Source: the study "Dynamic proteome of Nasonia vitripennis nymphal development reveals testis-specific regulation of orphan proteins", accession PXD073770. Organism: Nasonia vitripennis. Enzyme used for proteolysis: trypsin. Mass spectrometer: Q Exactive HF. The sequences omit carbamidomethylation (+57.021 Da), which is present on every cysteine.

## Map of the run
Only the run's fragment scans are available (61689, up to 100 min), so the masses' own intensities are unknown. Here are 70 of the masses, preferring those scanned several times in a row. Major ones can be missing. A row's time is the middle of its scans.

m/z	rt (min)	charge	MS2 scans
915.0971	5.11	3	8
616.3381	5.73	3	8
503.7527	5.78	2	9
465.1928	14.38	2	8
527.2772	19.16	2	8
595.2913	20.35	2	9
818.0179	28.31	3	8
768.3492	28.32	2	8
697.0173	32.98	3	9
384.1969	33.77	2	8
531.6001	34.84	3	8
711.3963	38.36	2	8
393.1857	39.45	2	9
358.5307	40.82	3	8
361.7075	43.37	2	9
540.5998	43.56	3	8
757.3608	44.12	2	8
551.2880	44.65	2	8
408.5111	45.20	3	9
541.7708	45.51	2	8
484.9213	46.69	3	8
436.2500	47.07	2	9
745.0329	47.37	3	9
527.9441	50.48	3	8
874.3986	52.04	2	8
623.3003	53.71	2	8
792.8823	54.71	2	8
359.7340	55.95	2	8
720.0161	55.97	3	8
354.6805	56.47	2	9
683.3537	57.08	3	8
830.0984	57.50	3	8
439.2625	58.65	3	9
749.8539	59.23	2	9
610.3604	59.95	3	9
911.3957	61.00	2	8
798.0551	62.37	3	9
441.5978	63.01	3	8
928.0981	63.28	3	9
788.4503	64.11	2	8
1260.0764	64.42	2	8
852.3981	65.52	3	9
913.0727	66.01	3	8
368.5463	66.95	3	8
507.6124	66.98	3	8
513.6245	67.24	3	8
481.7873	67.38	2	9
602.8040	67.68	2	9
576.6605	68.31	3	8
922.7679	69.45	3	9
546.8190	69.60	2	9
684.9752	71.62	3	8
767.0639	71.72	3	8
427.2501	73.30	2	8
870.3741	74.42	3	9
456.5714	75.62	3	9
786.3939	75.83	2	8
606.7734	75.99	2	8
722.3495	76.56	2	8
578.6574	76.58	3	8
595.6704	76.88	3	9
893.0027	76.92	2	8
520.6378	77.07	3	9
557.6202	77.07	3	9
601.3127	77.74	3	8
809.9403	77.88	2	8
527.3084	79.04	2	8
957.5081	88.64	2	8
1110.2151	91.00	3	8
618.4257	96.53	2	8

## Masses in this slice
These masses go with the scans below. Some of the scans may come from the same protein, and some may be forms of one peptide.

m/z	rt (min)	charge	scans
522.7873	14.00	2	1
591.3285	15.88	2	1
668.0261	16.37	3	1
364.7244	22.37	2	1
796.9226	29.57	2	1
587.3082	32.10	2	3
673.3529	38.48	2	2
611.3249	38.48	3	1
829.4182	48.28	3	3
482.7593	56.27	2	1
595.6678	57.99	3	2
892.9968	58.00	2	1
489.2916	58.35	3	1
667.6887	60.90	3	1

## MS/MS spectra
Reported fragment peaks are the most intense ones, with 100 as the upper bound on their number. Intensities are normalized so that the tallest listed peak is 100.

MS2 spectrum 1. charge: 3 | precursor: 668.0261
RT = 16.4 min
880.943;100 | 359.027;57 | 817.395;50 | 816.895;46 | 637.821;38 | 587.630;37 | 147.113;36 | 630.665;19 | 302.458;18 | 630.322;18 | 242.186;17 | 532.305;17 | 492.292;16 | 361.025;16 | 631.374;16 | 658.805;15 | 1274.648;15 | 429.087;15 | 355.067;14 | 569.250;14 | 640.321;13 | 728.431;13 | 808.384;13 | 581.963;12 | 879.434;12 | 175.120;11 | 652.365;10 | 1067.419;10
Hits: unassigned

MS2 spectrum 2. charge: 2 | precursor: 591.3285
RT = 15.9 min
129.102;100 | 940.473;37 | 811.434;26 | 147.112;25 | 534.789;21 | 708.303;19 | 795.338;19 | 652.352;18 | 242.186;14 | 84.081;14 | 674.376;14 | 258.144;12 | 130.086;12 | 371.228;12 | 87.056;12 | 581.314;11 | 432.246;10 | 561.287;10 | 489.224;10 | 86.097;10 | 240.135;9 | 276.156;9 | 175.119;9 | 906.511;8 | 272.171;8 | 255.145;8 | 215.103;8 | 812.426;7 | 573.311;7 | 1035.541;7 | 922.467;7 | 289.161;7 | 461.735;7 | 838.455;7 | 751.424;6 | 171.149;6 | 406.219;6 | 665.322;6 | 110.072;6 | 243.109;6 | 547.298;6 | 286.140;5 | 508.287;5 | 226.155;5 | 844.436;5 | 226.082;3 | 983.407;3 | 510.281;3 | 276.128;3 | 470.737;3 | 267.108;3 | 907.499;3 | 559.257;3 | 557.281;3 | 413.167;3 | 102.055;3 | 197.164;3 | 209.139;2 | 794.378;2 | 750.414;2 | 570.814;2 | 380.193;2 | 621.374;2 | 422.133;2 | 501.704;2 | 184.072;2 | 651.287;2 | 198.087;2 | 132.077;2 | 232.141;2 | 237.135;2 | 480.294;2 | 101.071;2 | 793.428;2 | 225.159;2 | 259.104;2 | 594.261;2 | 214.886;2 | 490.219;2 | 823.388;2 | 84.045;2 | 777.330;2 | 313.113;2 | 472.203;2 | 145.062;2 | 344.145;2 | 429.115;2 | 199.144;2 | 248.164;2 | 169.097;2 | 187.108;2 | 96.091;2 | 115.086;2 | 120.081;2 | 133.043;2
Hits:
#1 LKEHLEGVEK	0.99
From: Stathmin (A0A7M7HAT8)
Explained peaks: {"129.10": "y1-H2O", "940.47": "y8", "811.43": "y7", "147.11": "y1", "534.79": "y9^2", "242.19": "b2", "84.08": "immonium K-NH3", "674.38": "y6", "258.14": "y2-H2O", "130.09": "y1-NH3", "371.23": "b3", "432.25": "y4", "561.29": "y5", "86.10": "immonium L/I", "276.16": "y2", "906.51": "b8", "1035.54": "b9", "922.47": "y8-H2O", "461.74": "y8-H2O^2", "406.22": "y7^2", "110.07": "immonium H", "286.14": "int(EGV)", "508.29": "b4", "470.74": "y8^2", "102.06": "immonium E", "750.41": "b6", "380.19": "int(EHL)", "621.37": "b5", "480.29": "a4", "793.43": "y7-H2O", "225.16": "b2-NH3", "84.05": "immonium E-H2O"}
Probable co-eluting peptide: VDESVAATHPR, charge 2, m/z 591.30; its peaks: y1 175.12, b2 215.10, y2 272.17, b3 344.15, y4 510.28, y5 581.31, y6 652.35, y7 751.42, y8 838.46

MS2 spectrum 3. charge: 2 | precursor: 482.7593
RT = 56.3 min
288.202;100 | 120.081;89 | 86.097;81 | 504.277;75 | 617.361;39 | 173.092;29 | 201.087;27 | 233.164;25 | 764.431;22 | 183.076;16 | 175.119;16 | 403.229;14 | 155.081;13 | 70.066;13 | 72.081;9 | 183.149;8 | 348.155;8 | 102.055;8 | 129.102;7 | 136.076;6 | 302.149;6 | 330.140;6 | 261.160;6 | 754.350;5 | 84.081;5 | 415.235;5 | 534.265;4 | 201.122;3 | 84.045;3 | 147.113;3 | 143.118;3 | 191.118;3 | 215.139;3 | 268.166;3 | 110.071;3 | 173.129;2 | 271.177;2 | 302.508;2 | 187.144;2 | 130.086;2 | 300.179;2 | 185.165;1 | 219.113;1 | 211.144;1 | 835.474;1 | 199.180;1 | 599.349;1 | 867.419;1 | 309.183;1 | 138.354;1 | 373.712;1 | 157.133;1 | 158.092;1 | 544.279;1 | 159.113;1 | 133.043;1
Hits:
#1 EAFITDLR	0.99
From: Stathmin (A0A7M7HAT8)
Explained peaks: {"288.20": "y2", "120.08": "immonium F", "86.10": "immonium L/I", "504.28": "y4", "617.36": "y5", "173.09": "a2", "201.09": "b2", "233.16": "int(FI-CO)", "764.43": "y6", "183.08": "b2-H2O", "175.12": "y1", "403.23": "y3", "348.16": "b3", "102.06": "a1", "261.16": "int(FI)", "84.05": "immonium E-H2O", "191.12": "int(AF-CO)", "215.14": "int(IT)", "271.18": "y2-NH3", "187.14": "int(IT-CO)", "300.18": "y5-H2O^2", "219.11": "int(AF)", "835.47": "y7", "599.35": "y5-H2O", "309.18": "y5^2", "373.71": "y6-H2O^2", "158.09": "y1-NH3", "544.28": "b5-H2O"}

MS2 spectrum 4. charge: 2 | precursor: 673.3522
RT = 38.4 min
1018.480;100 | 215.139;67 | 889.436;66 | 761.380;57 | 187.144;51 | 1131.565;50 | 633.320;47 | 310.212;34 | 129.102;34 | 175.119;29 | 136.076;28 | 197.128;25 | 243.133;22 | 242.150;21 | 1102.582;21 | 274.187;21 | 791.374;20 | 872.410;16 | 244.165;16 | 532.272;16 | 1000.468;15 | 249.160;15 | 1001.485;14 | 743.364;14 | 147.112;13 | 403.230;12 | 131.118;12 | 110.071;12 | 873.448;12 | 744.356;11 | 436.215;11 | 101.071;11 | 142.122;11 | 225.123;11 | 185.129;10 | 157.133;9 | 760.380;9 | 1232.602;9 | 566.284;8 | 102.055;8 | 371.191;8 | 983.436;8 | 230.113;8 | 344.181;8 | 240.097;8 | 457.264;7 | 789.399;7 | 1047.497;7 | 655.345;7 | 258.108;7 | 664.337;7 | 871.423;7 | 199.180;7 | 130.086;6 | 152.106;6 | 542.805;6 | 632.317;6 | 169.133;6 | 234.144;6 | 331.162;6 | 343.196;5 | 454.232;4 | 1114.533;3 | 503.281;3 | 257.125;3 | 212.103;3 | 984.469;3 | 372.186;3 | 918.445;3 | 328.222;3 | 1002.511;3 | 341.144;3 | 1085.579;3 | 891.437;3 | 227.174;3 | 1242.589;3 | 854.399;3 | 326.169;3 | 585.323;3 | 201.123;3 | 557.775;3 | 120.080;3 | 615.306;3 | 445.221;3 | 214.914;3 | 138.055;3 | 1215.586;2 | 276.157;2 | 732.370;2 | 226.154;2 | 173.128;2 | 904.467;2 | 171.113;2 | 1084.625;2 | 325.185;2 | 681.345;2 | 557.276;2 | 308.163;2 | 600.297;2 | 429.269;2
Hits:
#1 LTIEQQTEEVR	0.99
From: Stathmin (A0A7M7HAT8)
Explained peaks: {"1018.48": "y8", "215.14": "b2", "889.44": "y7", "761.38": "y6", "187.14": "a2", "1131.57": "y9", "633.32": "y5", "310.21": "b3-H2O", "175.12": "y1", "197.13": "b2-H2O", "243.13": "int(IE)", "274.19": "y2", "872.41": "y7-NH3", "532.27": "y4", "1000.47": "y8-H2O", "743.36": "y6-H2O", "403.23": "y3", "744.36": "y6-NH3", "436.22": "y7-H2O^2", "101.07": "immonium Q", "225.12": "int(IE-H2O)", "1232.60": "y10", "566.28": "y9^2", "102.06": "immonium E", "371.19": "int(IEQ)", "230.11": "int(QT)", "344.18": "int(TIE)", "240.10": "int(EQ-H2O)", "457.26": "b4", "258.11": "int(EQ)", "871.42": "y7-H2O", "1114.53": "y9-NH3", "257.13": "int(QQ)", "212.10": "int(QT-H2O)", "372.19": "y6-H2O^2", "328.22": "b3", "326.17": "int(TIE-H2O)", "585.32": "b5", "557.78": "y9-NH3^2", "615.31": "y5-H2O", "445.22": "y7^2", "1215.59": "y10-NH3", "557.28": "y9-H2O^2", "429.27": "a4"}

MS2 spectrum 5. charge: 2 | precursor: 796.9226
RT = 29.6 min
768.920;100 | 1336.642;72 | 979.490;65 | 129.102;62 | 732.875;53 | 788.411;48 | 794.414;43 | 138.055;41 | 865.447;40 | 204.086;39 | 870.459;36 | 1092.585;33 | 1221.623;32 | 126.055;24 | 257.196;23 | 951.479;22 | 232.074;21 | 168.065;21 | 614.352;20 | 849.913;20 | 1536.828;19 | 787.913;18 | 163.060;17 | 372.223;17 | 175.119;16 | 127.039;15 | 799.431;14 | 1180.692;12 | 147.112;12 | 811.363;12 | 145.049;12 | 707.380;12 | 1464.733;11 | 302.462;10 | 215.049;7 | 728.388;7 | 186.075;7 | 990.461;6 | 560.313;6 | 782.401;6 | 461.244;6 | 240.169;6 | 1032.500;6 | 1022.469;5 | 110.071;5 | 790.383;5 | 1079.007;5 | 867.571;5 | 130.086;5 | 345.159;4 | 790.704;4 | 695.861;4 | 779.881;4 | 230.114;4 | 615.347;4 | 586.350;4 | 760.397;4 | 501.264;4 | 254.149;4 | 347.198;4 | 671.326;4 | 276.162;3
Hits:
#1 KKDELNASFVNATR	0.99
From: Stathmin (A0A7M7HAT8)
Explained peaks: {"1336.64": "y12", "979.49": "y9", "732.88": "y13^2", "788.41": "p-NH3^2", "794.41": "y7", "865.45": "y8", "1092.59": "y10", "1221.62": "y11", "257.20": "b2", "614.35": "b5", "787.91": "p-H2O^2", "372.22": "b3", "175.12": "y1", "799.43": "b7", "707.38": "y6", "1464.73": "y13", "728.39": "b6", "560.31": "y5", "782.40": "b7-NH3", "461.24": "y4", "240.17": "b2-NH3", "586.35": "a5", "501.26": "b4", "347.20": "y3", "276.16": "y2"}

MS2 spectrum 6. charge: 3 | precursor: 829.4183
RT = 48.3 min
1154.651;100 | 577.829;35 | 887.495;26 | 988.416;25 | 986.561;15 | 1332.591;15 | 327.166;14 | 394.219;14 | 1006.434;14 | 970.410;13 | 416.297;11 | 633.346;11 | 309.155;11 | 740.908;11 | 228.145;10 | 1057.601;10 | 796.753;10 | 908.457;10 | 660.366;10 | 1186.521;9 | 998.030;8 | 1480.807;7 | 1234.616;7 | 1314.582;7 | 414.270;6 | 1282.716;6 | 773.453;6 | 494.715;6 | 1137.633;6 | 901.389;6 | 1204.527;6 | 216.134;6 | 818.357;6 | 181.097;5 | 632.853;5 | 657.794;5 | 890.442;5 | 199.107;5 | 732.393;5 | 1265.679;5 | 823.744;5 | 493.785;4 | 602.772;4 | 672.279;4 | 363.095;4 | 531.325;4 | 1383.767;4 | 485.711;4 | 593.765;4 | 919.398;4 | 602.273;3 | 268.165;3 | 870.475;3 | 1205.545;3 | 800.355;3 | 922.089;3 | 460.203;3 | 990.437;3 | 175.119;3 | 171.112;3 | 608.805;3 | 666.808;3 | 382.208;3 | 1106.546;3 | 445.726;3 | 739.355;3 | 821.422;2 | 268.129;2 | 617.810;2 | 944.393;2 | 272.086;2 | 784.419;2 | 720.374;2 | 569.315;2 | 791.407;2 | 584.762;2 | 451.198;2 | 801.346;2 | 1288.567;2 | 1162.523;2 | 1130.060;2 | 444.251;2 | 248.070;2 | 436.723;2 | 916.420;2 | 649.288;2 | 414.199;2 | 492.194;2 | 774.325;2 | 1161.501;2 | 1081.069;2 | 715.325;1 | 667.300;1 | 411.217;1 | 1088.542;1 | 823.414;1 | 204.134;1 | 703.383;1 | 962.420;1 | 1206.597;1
Hits:
#1 RAPS[Phospho]PTQTSPTQPAVNIEDKLR	0.98
From: Stathmin (A0A7M7HAT8)
Explained peaks: {"1154.65": "y10", "577.83": "y10^2", "887.50": "y7", "988.42": "b9-H2O", "986.56": "y8", "1332.59": "b12", "327.17": "int(PTQ)", "394.22": "b4-H3PO4", "1006.43": "b9", "416.30": "y3", "633.35": "y11-NH3^2", "309.16": "int(PTQ-H2O)", "740.91": "y13^2", "228.15": "b2", "1057.60": "y9", "796.75": "p-H3PO4^3", "908.46": "b9-H3PO4", "660.37": "y5", "1186.52": "b11-H2O", "998.03": "y18^2", "1480.81": "y13", "1234.62": "b12-H3PO4", "1314.58": "b12-H2O", "1282.72": "y11", "773.45": "y6", "494.72": "b9-H2O^2", "1137.63": "y10-NH3", "901.39": "b8-H2O", "1204.53": "b11", "818.36": "b7", "181.10": "int(PT-H2O)", "632.85": "y11-H2O^2", "657.79": "b12-H2O^2", "199.11": "int(PT)", "732.39": "y13-NH3^2", "1265.68": "y11-NH3", "823.74": "p-NH3^3", "493.79": "y8^2", "602.77": "b11^2", "672.28": "b6-H2O", "531.33": "y4", "1383.77": "y12", "593.77": "b11-H2O^2", "919.40": "b8", "268.17": "int(PAV)", "870.48": "y7-NH3", "460.20": "b8^2", "175.12": "y1", "171.11": "int(AV)", "666.81": "b12^2", "382.21": "int(PAVN)", "1106.55": "b11-H3PO4", "821.42": "b8-H3PO4", "617.81": "b12-H3PO4^2", "784.42": "y14^2", "720.37": "b7-H3PO4", "569.32": "y10-NH3^2", "451.20": "b8-H2O^2", "1130.06": "y20^2", "444.25": "y7^2", "414.20": "int(QTSP)", "492.19": "b4", "1081.07": "y20-H3PO4^2", "715.33": "b13^2", "411.22": "b8-H3PO4^2", "823.41": "p-H2O^3"}

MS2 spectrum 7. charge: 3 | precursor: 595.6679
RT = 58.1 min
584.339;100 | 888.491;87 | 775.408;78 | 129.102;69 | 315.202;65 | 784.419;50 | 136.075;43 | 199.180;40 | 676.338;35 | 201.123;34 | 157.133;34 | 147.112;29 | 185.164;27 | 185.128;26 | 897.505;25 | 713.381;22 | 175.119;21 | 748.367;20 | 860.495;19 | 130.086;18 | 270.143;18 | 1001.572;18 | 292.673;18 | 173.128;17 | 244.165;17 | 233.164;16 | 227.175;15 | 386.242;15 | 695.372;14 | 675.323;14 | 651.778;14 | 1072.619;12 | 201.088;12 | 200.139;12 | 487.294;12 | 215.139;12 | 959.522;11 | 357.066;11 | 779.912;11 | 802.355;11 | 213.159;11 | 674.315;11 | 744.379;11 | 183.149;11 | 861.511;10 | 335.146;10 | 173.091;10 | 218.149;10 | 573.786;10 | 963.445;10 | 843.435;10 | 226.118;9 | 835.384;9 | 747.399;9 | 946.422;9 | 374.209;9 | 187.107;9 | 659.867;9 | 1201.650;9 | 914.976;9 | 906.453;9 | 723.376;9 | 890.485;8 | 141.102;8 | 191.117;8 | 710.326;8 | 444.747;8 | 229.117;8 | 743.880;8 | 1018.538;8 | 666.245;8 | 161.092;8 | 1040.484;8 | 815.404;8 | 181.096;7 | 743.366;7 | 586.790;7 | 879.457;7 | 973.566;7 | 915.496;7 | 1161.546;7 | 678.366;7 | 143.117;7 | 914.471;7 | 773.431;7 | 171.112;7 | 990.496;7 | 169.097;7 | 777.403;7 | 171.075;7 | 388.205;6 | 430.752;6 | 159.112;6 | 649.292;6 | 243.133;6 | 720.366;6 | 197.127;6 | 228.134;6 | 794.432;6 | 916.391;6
Hits:
#1 GGLRYEVILAEPTAPAK	0.99
From: Stathmin (A0A7M7HAT8)
Explained peaks: {"584.34": "y6", "888.49": "b8", "775.41": "b7", "129.10": "y1-H2O", "315.20": "y3", "784.42": "y8", "136.08": "immonium Y", "199.18": "int(IL-CO)", "676.34": "b6", "201.12": "y2-NH3", "157.13": "int(LA-CO)", "147.11": "y1", "185.16": "int(VI-CO)", "185.13": "int(LA)", "897.51": "y9", "713.38": "y7", "860.50": "a8", "130.09": "y1-NH3", "270.14": "int(PTA)", "1001.57": "b9", "292.67": "y6^2", "227.18": "int(IL)", "386.24": "y4", "695.37": "y7-H2O", "1072.62": "b10", "201.09": "int(AE)", "200.14": "a3", "213.16": "int(VI)", "173.09": "int(TA)", "218.15": "y2", "1201.65": "b11", "141.10": "int(AP-CO)", "444.75": "b8^2", "229.12": "int(EV)", "143.12": "int(GL-CO)", "171.11": "int(GL)", "169.10": "int(AP)", "388.21": "b7^2", "228.13": "b3"}

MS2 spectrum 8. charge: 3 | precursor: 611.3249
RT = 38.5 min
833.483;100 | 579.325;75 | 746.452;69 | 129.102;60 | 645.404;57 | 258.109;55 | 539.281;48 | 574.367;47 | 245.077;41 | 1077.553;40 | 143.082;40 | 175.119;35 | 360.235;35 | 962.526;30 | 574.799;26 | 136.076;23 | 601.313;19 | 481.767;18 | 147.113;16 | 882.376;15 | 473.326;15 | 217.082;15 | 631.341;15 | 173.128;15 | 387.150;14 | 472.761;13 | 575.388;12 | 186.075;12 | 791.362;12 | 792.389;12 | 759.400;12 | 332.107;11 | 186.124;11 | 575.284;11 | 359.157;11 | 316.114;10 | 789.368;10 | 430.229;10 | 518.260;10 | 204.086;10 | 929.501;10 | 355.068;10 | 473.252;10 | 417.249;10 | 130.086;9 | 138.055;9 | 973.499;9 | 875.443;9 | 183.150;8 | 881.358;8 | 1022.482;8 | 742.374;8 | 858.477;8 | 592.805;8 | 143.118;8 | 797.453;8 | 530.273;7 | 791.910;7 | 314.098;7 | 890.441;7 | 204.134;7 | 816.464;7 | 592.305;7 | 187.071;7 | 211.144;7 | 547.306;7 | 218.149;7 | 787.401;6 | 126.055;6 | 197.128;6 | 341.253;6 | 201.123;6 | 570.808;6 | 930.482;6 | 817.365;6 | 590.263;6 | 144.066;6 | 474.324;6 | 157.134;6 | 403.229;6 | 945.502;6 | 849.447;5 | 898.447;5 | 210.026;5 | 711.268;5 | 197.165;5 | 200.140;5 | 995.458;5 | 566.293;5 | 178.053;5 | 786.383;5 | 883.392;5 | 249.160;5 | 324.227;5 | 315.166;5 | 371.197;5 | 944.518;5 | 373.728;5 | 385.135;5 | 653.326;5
Hits:
#1 GKETTSNALAVQLDAQGK with an M+1 precursor	0.90
From: SKI-interacting protein SKIP SNW domain-containing protein (100114032, A0A7M6UCN3)
Explained peaks: {"129.10": "y1-H2O", "147.11": "y1", "631.34": "y6", "759.40": "y7", "186.12": "b2", "789.37": "b8", "518.26": "y5", "929.50": "y9", "130.09": "y1-NH3", "973.50": "b10", "742.37": "y7-NH3", "858.48": "y8", "592.81": "b12-NH3^2 isotope", "204.13": "y2", "592.31": "b12-NH3^2", "403.23": "y4", "945.50": "a10", "315.17": "b3", "371.20": "y7-H2O^2"}

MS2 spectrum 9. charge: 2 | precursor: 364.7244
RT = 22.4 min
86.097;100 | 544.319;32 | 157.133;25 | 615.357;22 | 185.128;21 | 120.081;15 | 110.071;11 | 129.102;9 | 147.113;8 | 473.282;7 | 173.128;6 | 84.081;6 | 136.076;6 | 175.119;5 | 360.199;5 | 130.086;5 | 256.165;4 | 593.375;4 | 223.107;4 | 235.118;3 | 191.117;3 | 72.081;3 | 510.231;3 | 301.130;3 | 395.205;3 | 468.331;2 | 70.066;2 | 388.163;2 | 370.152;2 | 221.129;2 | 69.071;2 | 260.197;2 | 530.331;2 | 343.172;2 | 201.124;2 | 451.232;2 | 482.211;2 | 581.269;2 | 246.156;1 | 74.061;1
Hits:
#1 IAALNAR	0.95
From: Stathmin (A0A7M7HAT8)
Explained peaks: {"86.10": "immonium L/I", "544.32": "y5", "157.13": "a2", "615.36": "y6", "185.13": "b2", "473.28": "y4", "175.12": "y1", "360.20": "y3", "256.17": "b3", "343.17": "y3-NH3", "246.16": "y2"}

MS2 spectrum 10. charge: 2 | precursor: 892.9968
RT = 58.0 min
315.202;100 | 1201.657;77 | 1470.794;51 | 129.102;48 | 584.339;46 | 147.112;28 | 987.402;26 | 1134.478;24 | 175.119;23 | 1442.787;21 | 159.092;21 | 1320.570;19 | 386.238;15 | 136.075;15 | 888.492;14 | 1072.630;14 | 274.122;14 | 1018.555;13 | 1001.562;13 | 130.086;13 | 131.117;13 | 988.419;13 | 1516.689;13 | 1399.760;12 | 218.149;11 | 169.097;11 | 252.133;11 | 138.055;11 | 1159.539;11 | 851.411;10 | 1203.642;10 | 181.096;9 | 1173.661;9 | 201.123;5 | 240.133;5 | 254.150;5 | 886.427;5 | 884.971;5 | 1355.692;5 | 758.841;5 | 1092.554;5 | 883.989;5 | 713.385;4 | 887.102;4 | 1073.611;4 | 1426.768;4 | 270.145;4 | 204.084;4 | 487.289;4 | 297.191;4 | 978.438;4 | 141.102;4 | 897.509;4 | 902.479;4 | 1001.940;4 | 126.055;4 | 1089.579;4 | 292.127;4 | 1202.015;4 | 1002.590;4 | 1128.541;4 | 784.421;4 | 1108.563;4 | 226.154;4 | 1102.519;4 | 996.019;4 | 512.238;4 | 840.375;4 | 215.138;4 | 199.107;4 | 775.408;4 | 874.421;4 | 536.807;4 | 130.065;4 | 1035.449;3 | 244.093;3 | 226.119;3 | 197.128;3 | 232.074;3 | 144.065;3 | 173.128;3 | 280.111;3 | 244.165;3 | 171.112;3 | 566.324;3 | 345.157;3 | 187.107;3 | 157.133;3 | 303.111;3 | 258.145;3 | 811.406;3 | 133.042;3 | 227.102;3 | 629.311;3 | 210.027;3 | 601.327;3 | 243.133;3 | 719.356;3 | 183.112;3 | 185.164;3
Same neutral mass as scan 7, in a different charge state and at about the same time. The peaks in common include scan 7's y1, y2, y3, y4, y6, y7, y8 and y9.
Hits:
#1 GGLRYEVILAEPTAPAK	0.99
From: Stathmin (A0A7M7HAT8)
Explained peaks: {"315.20": "y3", "1201.66": "b11", "1470.79": "b14", "129.10": "y1-H2O", "584.34": "y6", "147.11": "y1", "386.24": "y4", "136.08": "immonium Y", "888.49": "b8", "1072.63": "b10", "1001.56": "b9", "130.09": "y1-NH3", "1399.76": "b13", "218.15": "y2", "169.10": "int(AP)", "252.13": "int(PTA-H2O)", "181.10": "int(PT-H2O)", "1173.66": "a11", "201.12": "y2-NH3", "240.13": "int(APA)", "883.99": "p-H2O^2", "713.39": "y7", "270.15": "int(PTA)", "487.29": "y5", "297.19": "y3-H2O", "141.10": "int(AP-CO)", "897.51": "y9", "784.42": "y8", "199.11": "int(PT)", "775.41": "b7", "536.81": "b10^2", "171.11": "int(GL)", "566.32": "y6-H2O", "227.10": "int(EP)", "601.33": "b11^2"}

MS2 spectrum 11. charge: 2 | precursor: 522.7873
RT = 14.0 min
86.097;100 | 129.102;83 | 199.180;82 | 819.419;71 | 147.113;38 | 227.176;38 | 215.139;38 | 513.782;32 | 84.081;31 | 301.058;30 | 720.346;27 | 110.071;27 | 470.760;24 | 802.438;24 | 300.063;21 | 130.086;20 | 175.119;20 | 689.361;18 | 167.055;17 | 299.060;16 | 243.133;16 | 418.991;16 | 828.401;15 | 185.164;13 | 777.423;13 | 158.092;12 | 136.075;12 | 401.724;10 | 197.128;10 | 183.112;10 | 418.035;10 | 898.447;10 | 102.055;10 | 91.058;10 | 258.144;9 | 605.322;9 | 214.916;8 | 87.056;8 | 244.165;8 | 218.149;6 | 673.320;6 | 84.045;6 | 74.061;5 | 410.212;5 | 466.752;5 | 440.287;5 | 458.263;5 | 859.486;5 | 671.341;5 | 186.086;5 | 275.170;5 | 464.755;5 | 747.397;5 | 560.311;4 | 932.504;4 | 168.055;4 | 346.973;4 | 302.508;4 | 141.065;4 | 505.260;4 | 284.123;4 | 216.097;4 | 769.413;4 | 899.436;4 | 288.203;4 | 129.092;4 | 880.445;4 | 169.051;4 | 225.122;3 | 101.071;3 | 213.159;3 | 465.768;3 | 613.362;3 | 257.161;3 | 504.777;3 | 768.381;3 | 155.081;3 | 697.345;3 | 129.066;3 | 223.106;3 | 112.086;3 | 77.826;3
Hits:
#1 ELIEREQK	0.99
From: Stathmin (A0A7M7HAT8)
Explained peaks: {"86.10": "immonium L/I", "129.10": "y1-H2O", "147.11": "y1", "215.14": "a2", "513.78": "p-H2O^2", "84.08": "immonium K-NH3", "802.44": "y6", "130.09": "y1-NH3", "689.36": "y5", "243.13": "b2", "401.72": "y6^2", "898.45": "b7", "102.06": "a1", "258.14": "y2-NH3", "84.05": "immonium E-H2O", "458.26": "y7^2", "671.34": "y5-H2O", "275.17": "y2", "560.31": "y4", "880.45": "b7-H2O", "225.12": "b2-H2O", "101.07": "immonium Q", "257.16": "y2-H2O", "112.09": "immonium R-NH3"}
Probable co-eluting peptide: IIVDENKSK, charge 2, m/z 523.30; its peaks: b2 227.18, y5 605.32, y6 720.35, y7 819.42, y8 932.50

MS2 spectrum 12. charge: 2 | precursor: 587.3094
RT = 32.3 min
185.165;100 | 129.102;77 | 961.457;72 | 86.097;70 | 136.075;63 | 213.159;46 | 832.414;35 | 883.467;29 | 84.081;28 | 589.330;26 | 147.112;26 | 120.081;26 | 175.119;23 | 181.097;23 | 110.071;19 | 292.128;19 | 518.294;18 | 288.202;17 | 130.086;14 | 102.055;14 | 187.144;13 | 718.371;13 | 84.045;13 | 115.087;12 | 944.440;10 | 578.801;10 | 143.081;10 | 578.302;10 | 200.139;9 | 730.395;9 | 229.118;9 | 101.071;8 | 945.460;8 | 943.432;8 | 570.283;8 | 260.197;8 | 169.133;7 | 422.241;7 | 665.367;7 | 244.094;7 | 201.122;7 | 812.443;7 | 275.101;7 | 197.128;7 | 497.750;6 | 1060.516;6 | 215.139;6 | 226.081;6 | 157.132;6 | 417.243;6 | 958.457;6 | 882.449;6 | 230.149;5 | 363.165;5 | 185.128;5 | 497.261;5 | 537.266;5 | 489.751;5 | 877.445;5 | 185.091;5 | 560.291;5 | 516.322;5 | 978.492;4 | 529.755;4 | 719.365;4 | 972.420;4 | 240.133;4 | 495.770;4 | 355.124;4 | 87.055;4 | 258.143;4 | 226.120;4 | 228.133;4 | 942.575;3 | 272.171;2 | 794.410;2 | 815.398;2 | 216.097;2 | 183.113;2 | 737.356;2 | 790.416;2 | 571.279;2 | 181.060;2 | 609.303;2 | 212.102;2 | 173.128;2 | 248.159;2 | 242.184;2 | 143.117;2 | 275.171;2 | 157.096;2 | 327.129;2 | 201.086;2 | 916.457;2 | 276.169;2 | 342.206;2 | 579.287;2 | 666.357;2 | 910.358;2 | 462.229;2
Hits:
#1 LVENEATEIR	0.99
From: Stathmin (A0A7M7HAT8)
Explained peaks: {"185.17": "a2", "961.46": "y8", "86.10": "immonium L/I", "213.16": "b2", "832.41": "y7", "589.33": "y5", "175.12": "y1", "518.29": "y4", "288.20": "y2", "102.06": "immonium E", "718.37": "y6", "84.05": "immonium E-H2O", "578.80": "p-H2O^2 isotope", "578.30": "p-H2O^2", "229.12": "int(VE)", "244.09": "int(EN)", "201.12": "int(VE-CO)", "1060.52": "y9", "226.08": "int(EN-H2O)", "417.24": "y3", "87.06": "immonium N", "216.10": "int(EN-CO)", "201.09": "int(EA)", "342.21": "b3"}

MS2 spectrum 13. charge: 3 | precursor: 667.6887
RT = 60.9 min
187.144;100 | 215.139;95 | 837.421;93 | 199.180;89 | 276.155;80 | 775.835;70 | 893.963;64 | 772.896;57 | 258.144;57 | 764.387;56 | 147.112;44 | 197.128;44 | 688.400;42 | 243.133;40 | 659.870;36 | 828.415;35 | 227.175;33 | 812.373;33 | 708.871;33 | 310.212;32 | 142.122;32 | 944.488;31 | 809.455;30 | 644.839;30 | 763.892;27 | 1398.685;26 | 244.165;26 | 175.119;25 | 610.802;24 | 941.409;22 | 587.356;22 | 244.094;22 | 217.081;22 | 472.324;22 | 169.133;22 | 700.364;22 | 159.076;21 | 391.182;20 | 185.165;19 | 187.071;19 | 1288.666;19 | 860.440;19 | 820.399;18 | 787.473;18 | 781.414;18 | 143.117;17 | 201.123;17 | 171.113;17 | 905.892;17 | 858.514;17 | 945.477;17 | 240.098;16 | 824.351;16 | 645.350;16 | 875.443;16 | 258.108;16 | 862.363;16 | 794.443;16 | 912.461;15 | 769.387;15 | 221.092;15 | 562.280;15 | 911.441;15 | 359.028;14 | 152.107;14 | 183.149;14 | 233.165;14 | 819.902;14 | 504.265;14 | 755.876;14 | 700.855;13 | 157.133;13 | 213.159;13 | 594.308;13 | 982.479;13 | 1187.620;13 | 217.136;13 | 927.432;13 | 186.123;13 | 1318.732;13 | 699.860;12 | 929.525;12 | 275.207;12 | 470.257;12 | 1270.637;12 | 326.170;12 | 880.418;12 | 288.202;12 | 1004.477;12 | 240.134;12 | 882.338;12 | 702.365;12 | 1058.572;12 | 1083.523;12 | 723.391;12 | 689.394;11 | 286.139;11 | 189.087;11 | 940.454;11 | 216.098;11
Relative to scan 4, this peptide measures about 655.35 Da heavier. Recurring here: that scan's b2. Moved by the same mass, divided by the ion's charge: scan 4's y2 to 929.53 (y8 here), y3 to 1058.57 (y9 here), y4 to 1187.62 (y10 here), y5 to 1288.67 (y11 here), y7^2 to 772.90 (y13^2 here).
Hits:
#1 LTIEQQTEEVRVAIDEK	0.99
From: Stathmin (A0A7M7HAT8)
Explained peaks: {"187.14": "a2", "215.14": "b2", "837.42": "y14^2", "276.16": "y2", "893.96": "y15^2", "772.90": "y13^2", "258.14": "y2-H2O", "764.39": "y13-NH3^2", "147.11": "y1", "197.13": "b2-H2O", "243.13": "int(IE)", "828.42": "y14-H2O^2", "708.87": "y12^2", "310.21": "b3-H2O", "944.49": "y16^2", "644.84": "y11^2", "763.89": "y13-H2O^2", "700.36": "y12-NH3^2", "391.18": "y3", "1288.67": "y11", "143.12": "int(VA-CO)", "171.11": "int(VA)", "240.10": "int(EQ-H2O)", "258.11": "int(EQ)", "504.27": "y4", "594.31": "y10^2", "1187.62": "y10", "699.86": "y12-H2O^2", "929.53": "y8", "1058.57": "y9"}

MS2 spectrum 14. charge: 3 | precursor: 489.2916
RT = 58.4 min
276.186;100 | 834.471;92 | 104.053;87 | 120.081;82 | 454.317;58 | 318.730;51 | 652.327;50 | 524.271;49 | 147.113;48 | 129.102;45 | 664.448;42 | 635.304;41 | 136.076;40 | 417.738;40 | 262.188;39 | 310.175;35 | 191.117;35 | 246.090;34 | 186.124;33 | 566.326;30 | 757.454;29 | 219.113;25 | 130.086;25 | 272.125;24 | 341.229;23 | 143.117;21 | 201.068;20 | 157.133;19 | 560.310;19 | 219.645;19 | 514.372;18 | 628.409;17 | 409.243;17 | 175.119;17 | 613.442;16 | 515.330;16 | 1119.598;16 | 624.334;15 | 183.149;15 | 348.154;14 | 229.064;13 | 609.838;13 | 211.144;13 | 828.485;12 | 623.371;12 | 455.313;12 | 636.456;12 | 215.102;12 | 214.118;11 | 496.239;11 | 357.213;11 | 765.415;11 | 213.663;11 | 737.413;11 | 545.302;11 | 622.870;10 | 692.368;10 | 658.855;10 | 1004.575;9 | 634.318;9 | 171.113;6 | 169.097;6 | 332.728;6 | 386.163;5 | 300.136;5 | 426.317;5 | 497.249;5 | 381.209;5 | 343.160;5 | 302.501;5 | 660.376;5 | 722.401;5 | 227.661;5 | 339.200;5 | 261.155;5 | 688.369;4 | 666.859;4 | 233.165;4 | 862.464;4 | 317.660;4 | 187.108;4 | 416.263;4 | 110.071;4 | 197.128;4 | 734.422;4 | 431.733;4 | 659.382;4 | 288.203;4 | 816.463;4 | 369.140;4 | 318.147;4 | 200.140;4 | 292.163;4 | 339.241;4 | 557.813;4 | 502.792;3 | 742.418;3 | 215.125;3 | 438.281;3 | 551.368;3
Hits: no reliable match
Part of the spectrum fits: MNVDGLPLKDSFK, charge 3, m/z 488.59; its peaks: y1 147.11, b2 246.09, y4 496.24, y5 624.33, y7 834.47, y9 1004.58, y10 1119.60

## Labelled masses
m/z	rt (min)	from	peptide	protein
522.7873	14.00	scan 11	ELIEREQK	Stathmin (A0A7M7HAT8)
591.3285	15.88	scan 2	LKEHLEGVEK	Stathmin (A0A7M7HAT8)
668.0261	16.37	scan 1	no label	-
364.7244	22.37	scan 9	IAALNAR	Stathmin (A0A7M7HAT8)
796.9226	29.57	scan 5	KKDELNASFVNATR	Stathmin (A0A7M7HAT8)
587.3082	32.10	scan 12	LVENEATEIR	Stathmin (A0A7M7HAT8)
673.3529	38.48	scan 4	LTIEQQTEEVR	Stathmin (A0A7M7HAT8)
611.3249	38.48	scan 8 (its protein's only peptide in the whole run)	GKETTSNALAVQLDAQGK with an M+1 precursor	SKI-interacting protein SKIP SNW domain-containing protein (A0A7M6UCN3) (rests on one peptide)
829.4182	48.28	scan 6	RAPS[Phospho]PTQTSPTQPAVNIEDKLR	Stathmin (A0A7M7HAT8)
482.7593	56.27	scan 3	EAFITDLR	Stathmin (A0A7M7HAT8)
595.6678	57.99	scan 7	GGLRYEVILAEPTAPAK	Stathmin (A0A7M7HAT8)
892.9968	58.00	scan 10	GGLRYEVILAEPTAPAK	Stathmin (A0A7M7HAT8)
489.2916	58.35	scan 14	no label	-
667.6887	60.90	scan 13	LTIEQQTEEVRVAIDEK	Stathmin (A0A7M7HAT8)

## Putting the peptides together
- Scans 2, 3, 4, 5, 6, 7, 9, 10, 11, 12 and 13: 10 peptides of Stathmin (A0A7M7HAT8). These scans cover residues 15-24, 31-69, 83-89, 99-112, 127-134, 137-146, 149-165 and 221-228 of its 323 residues.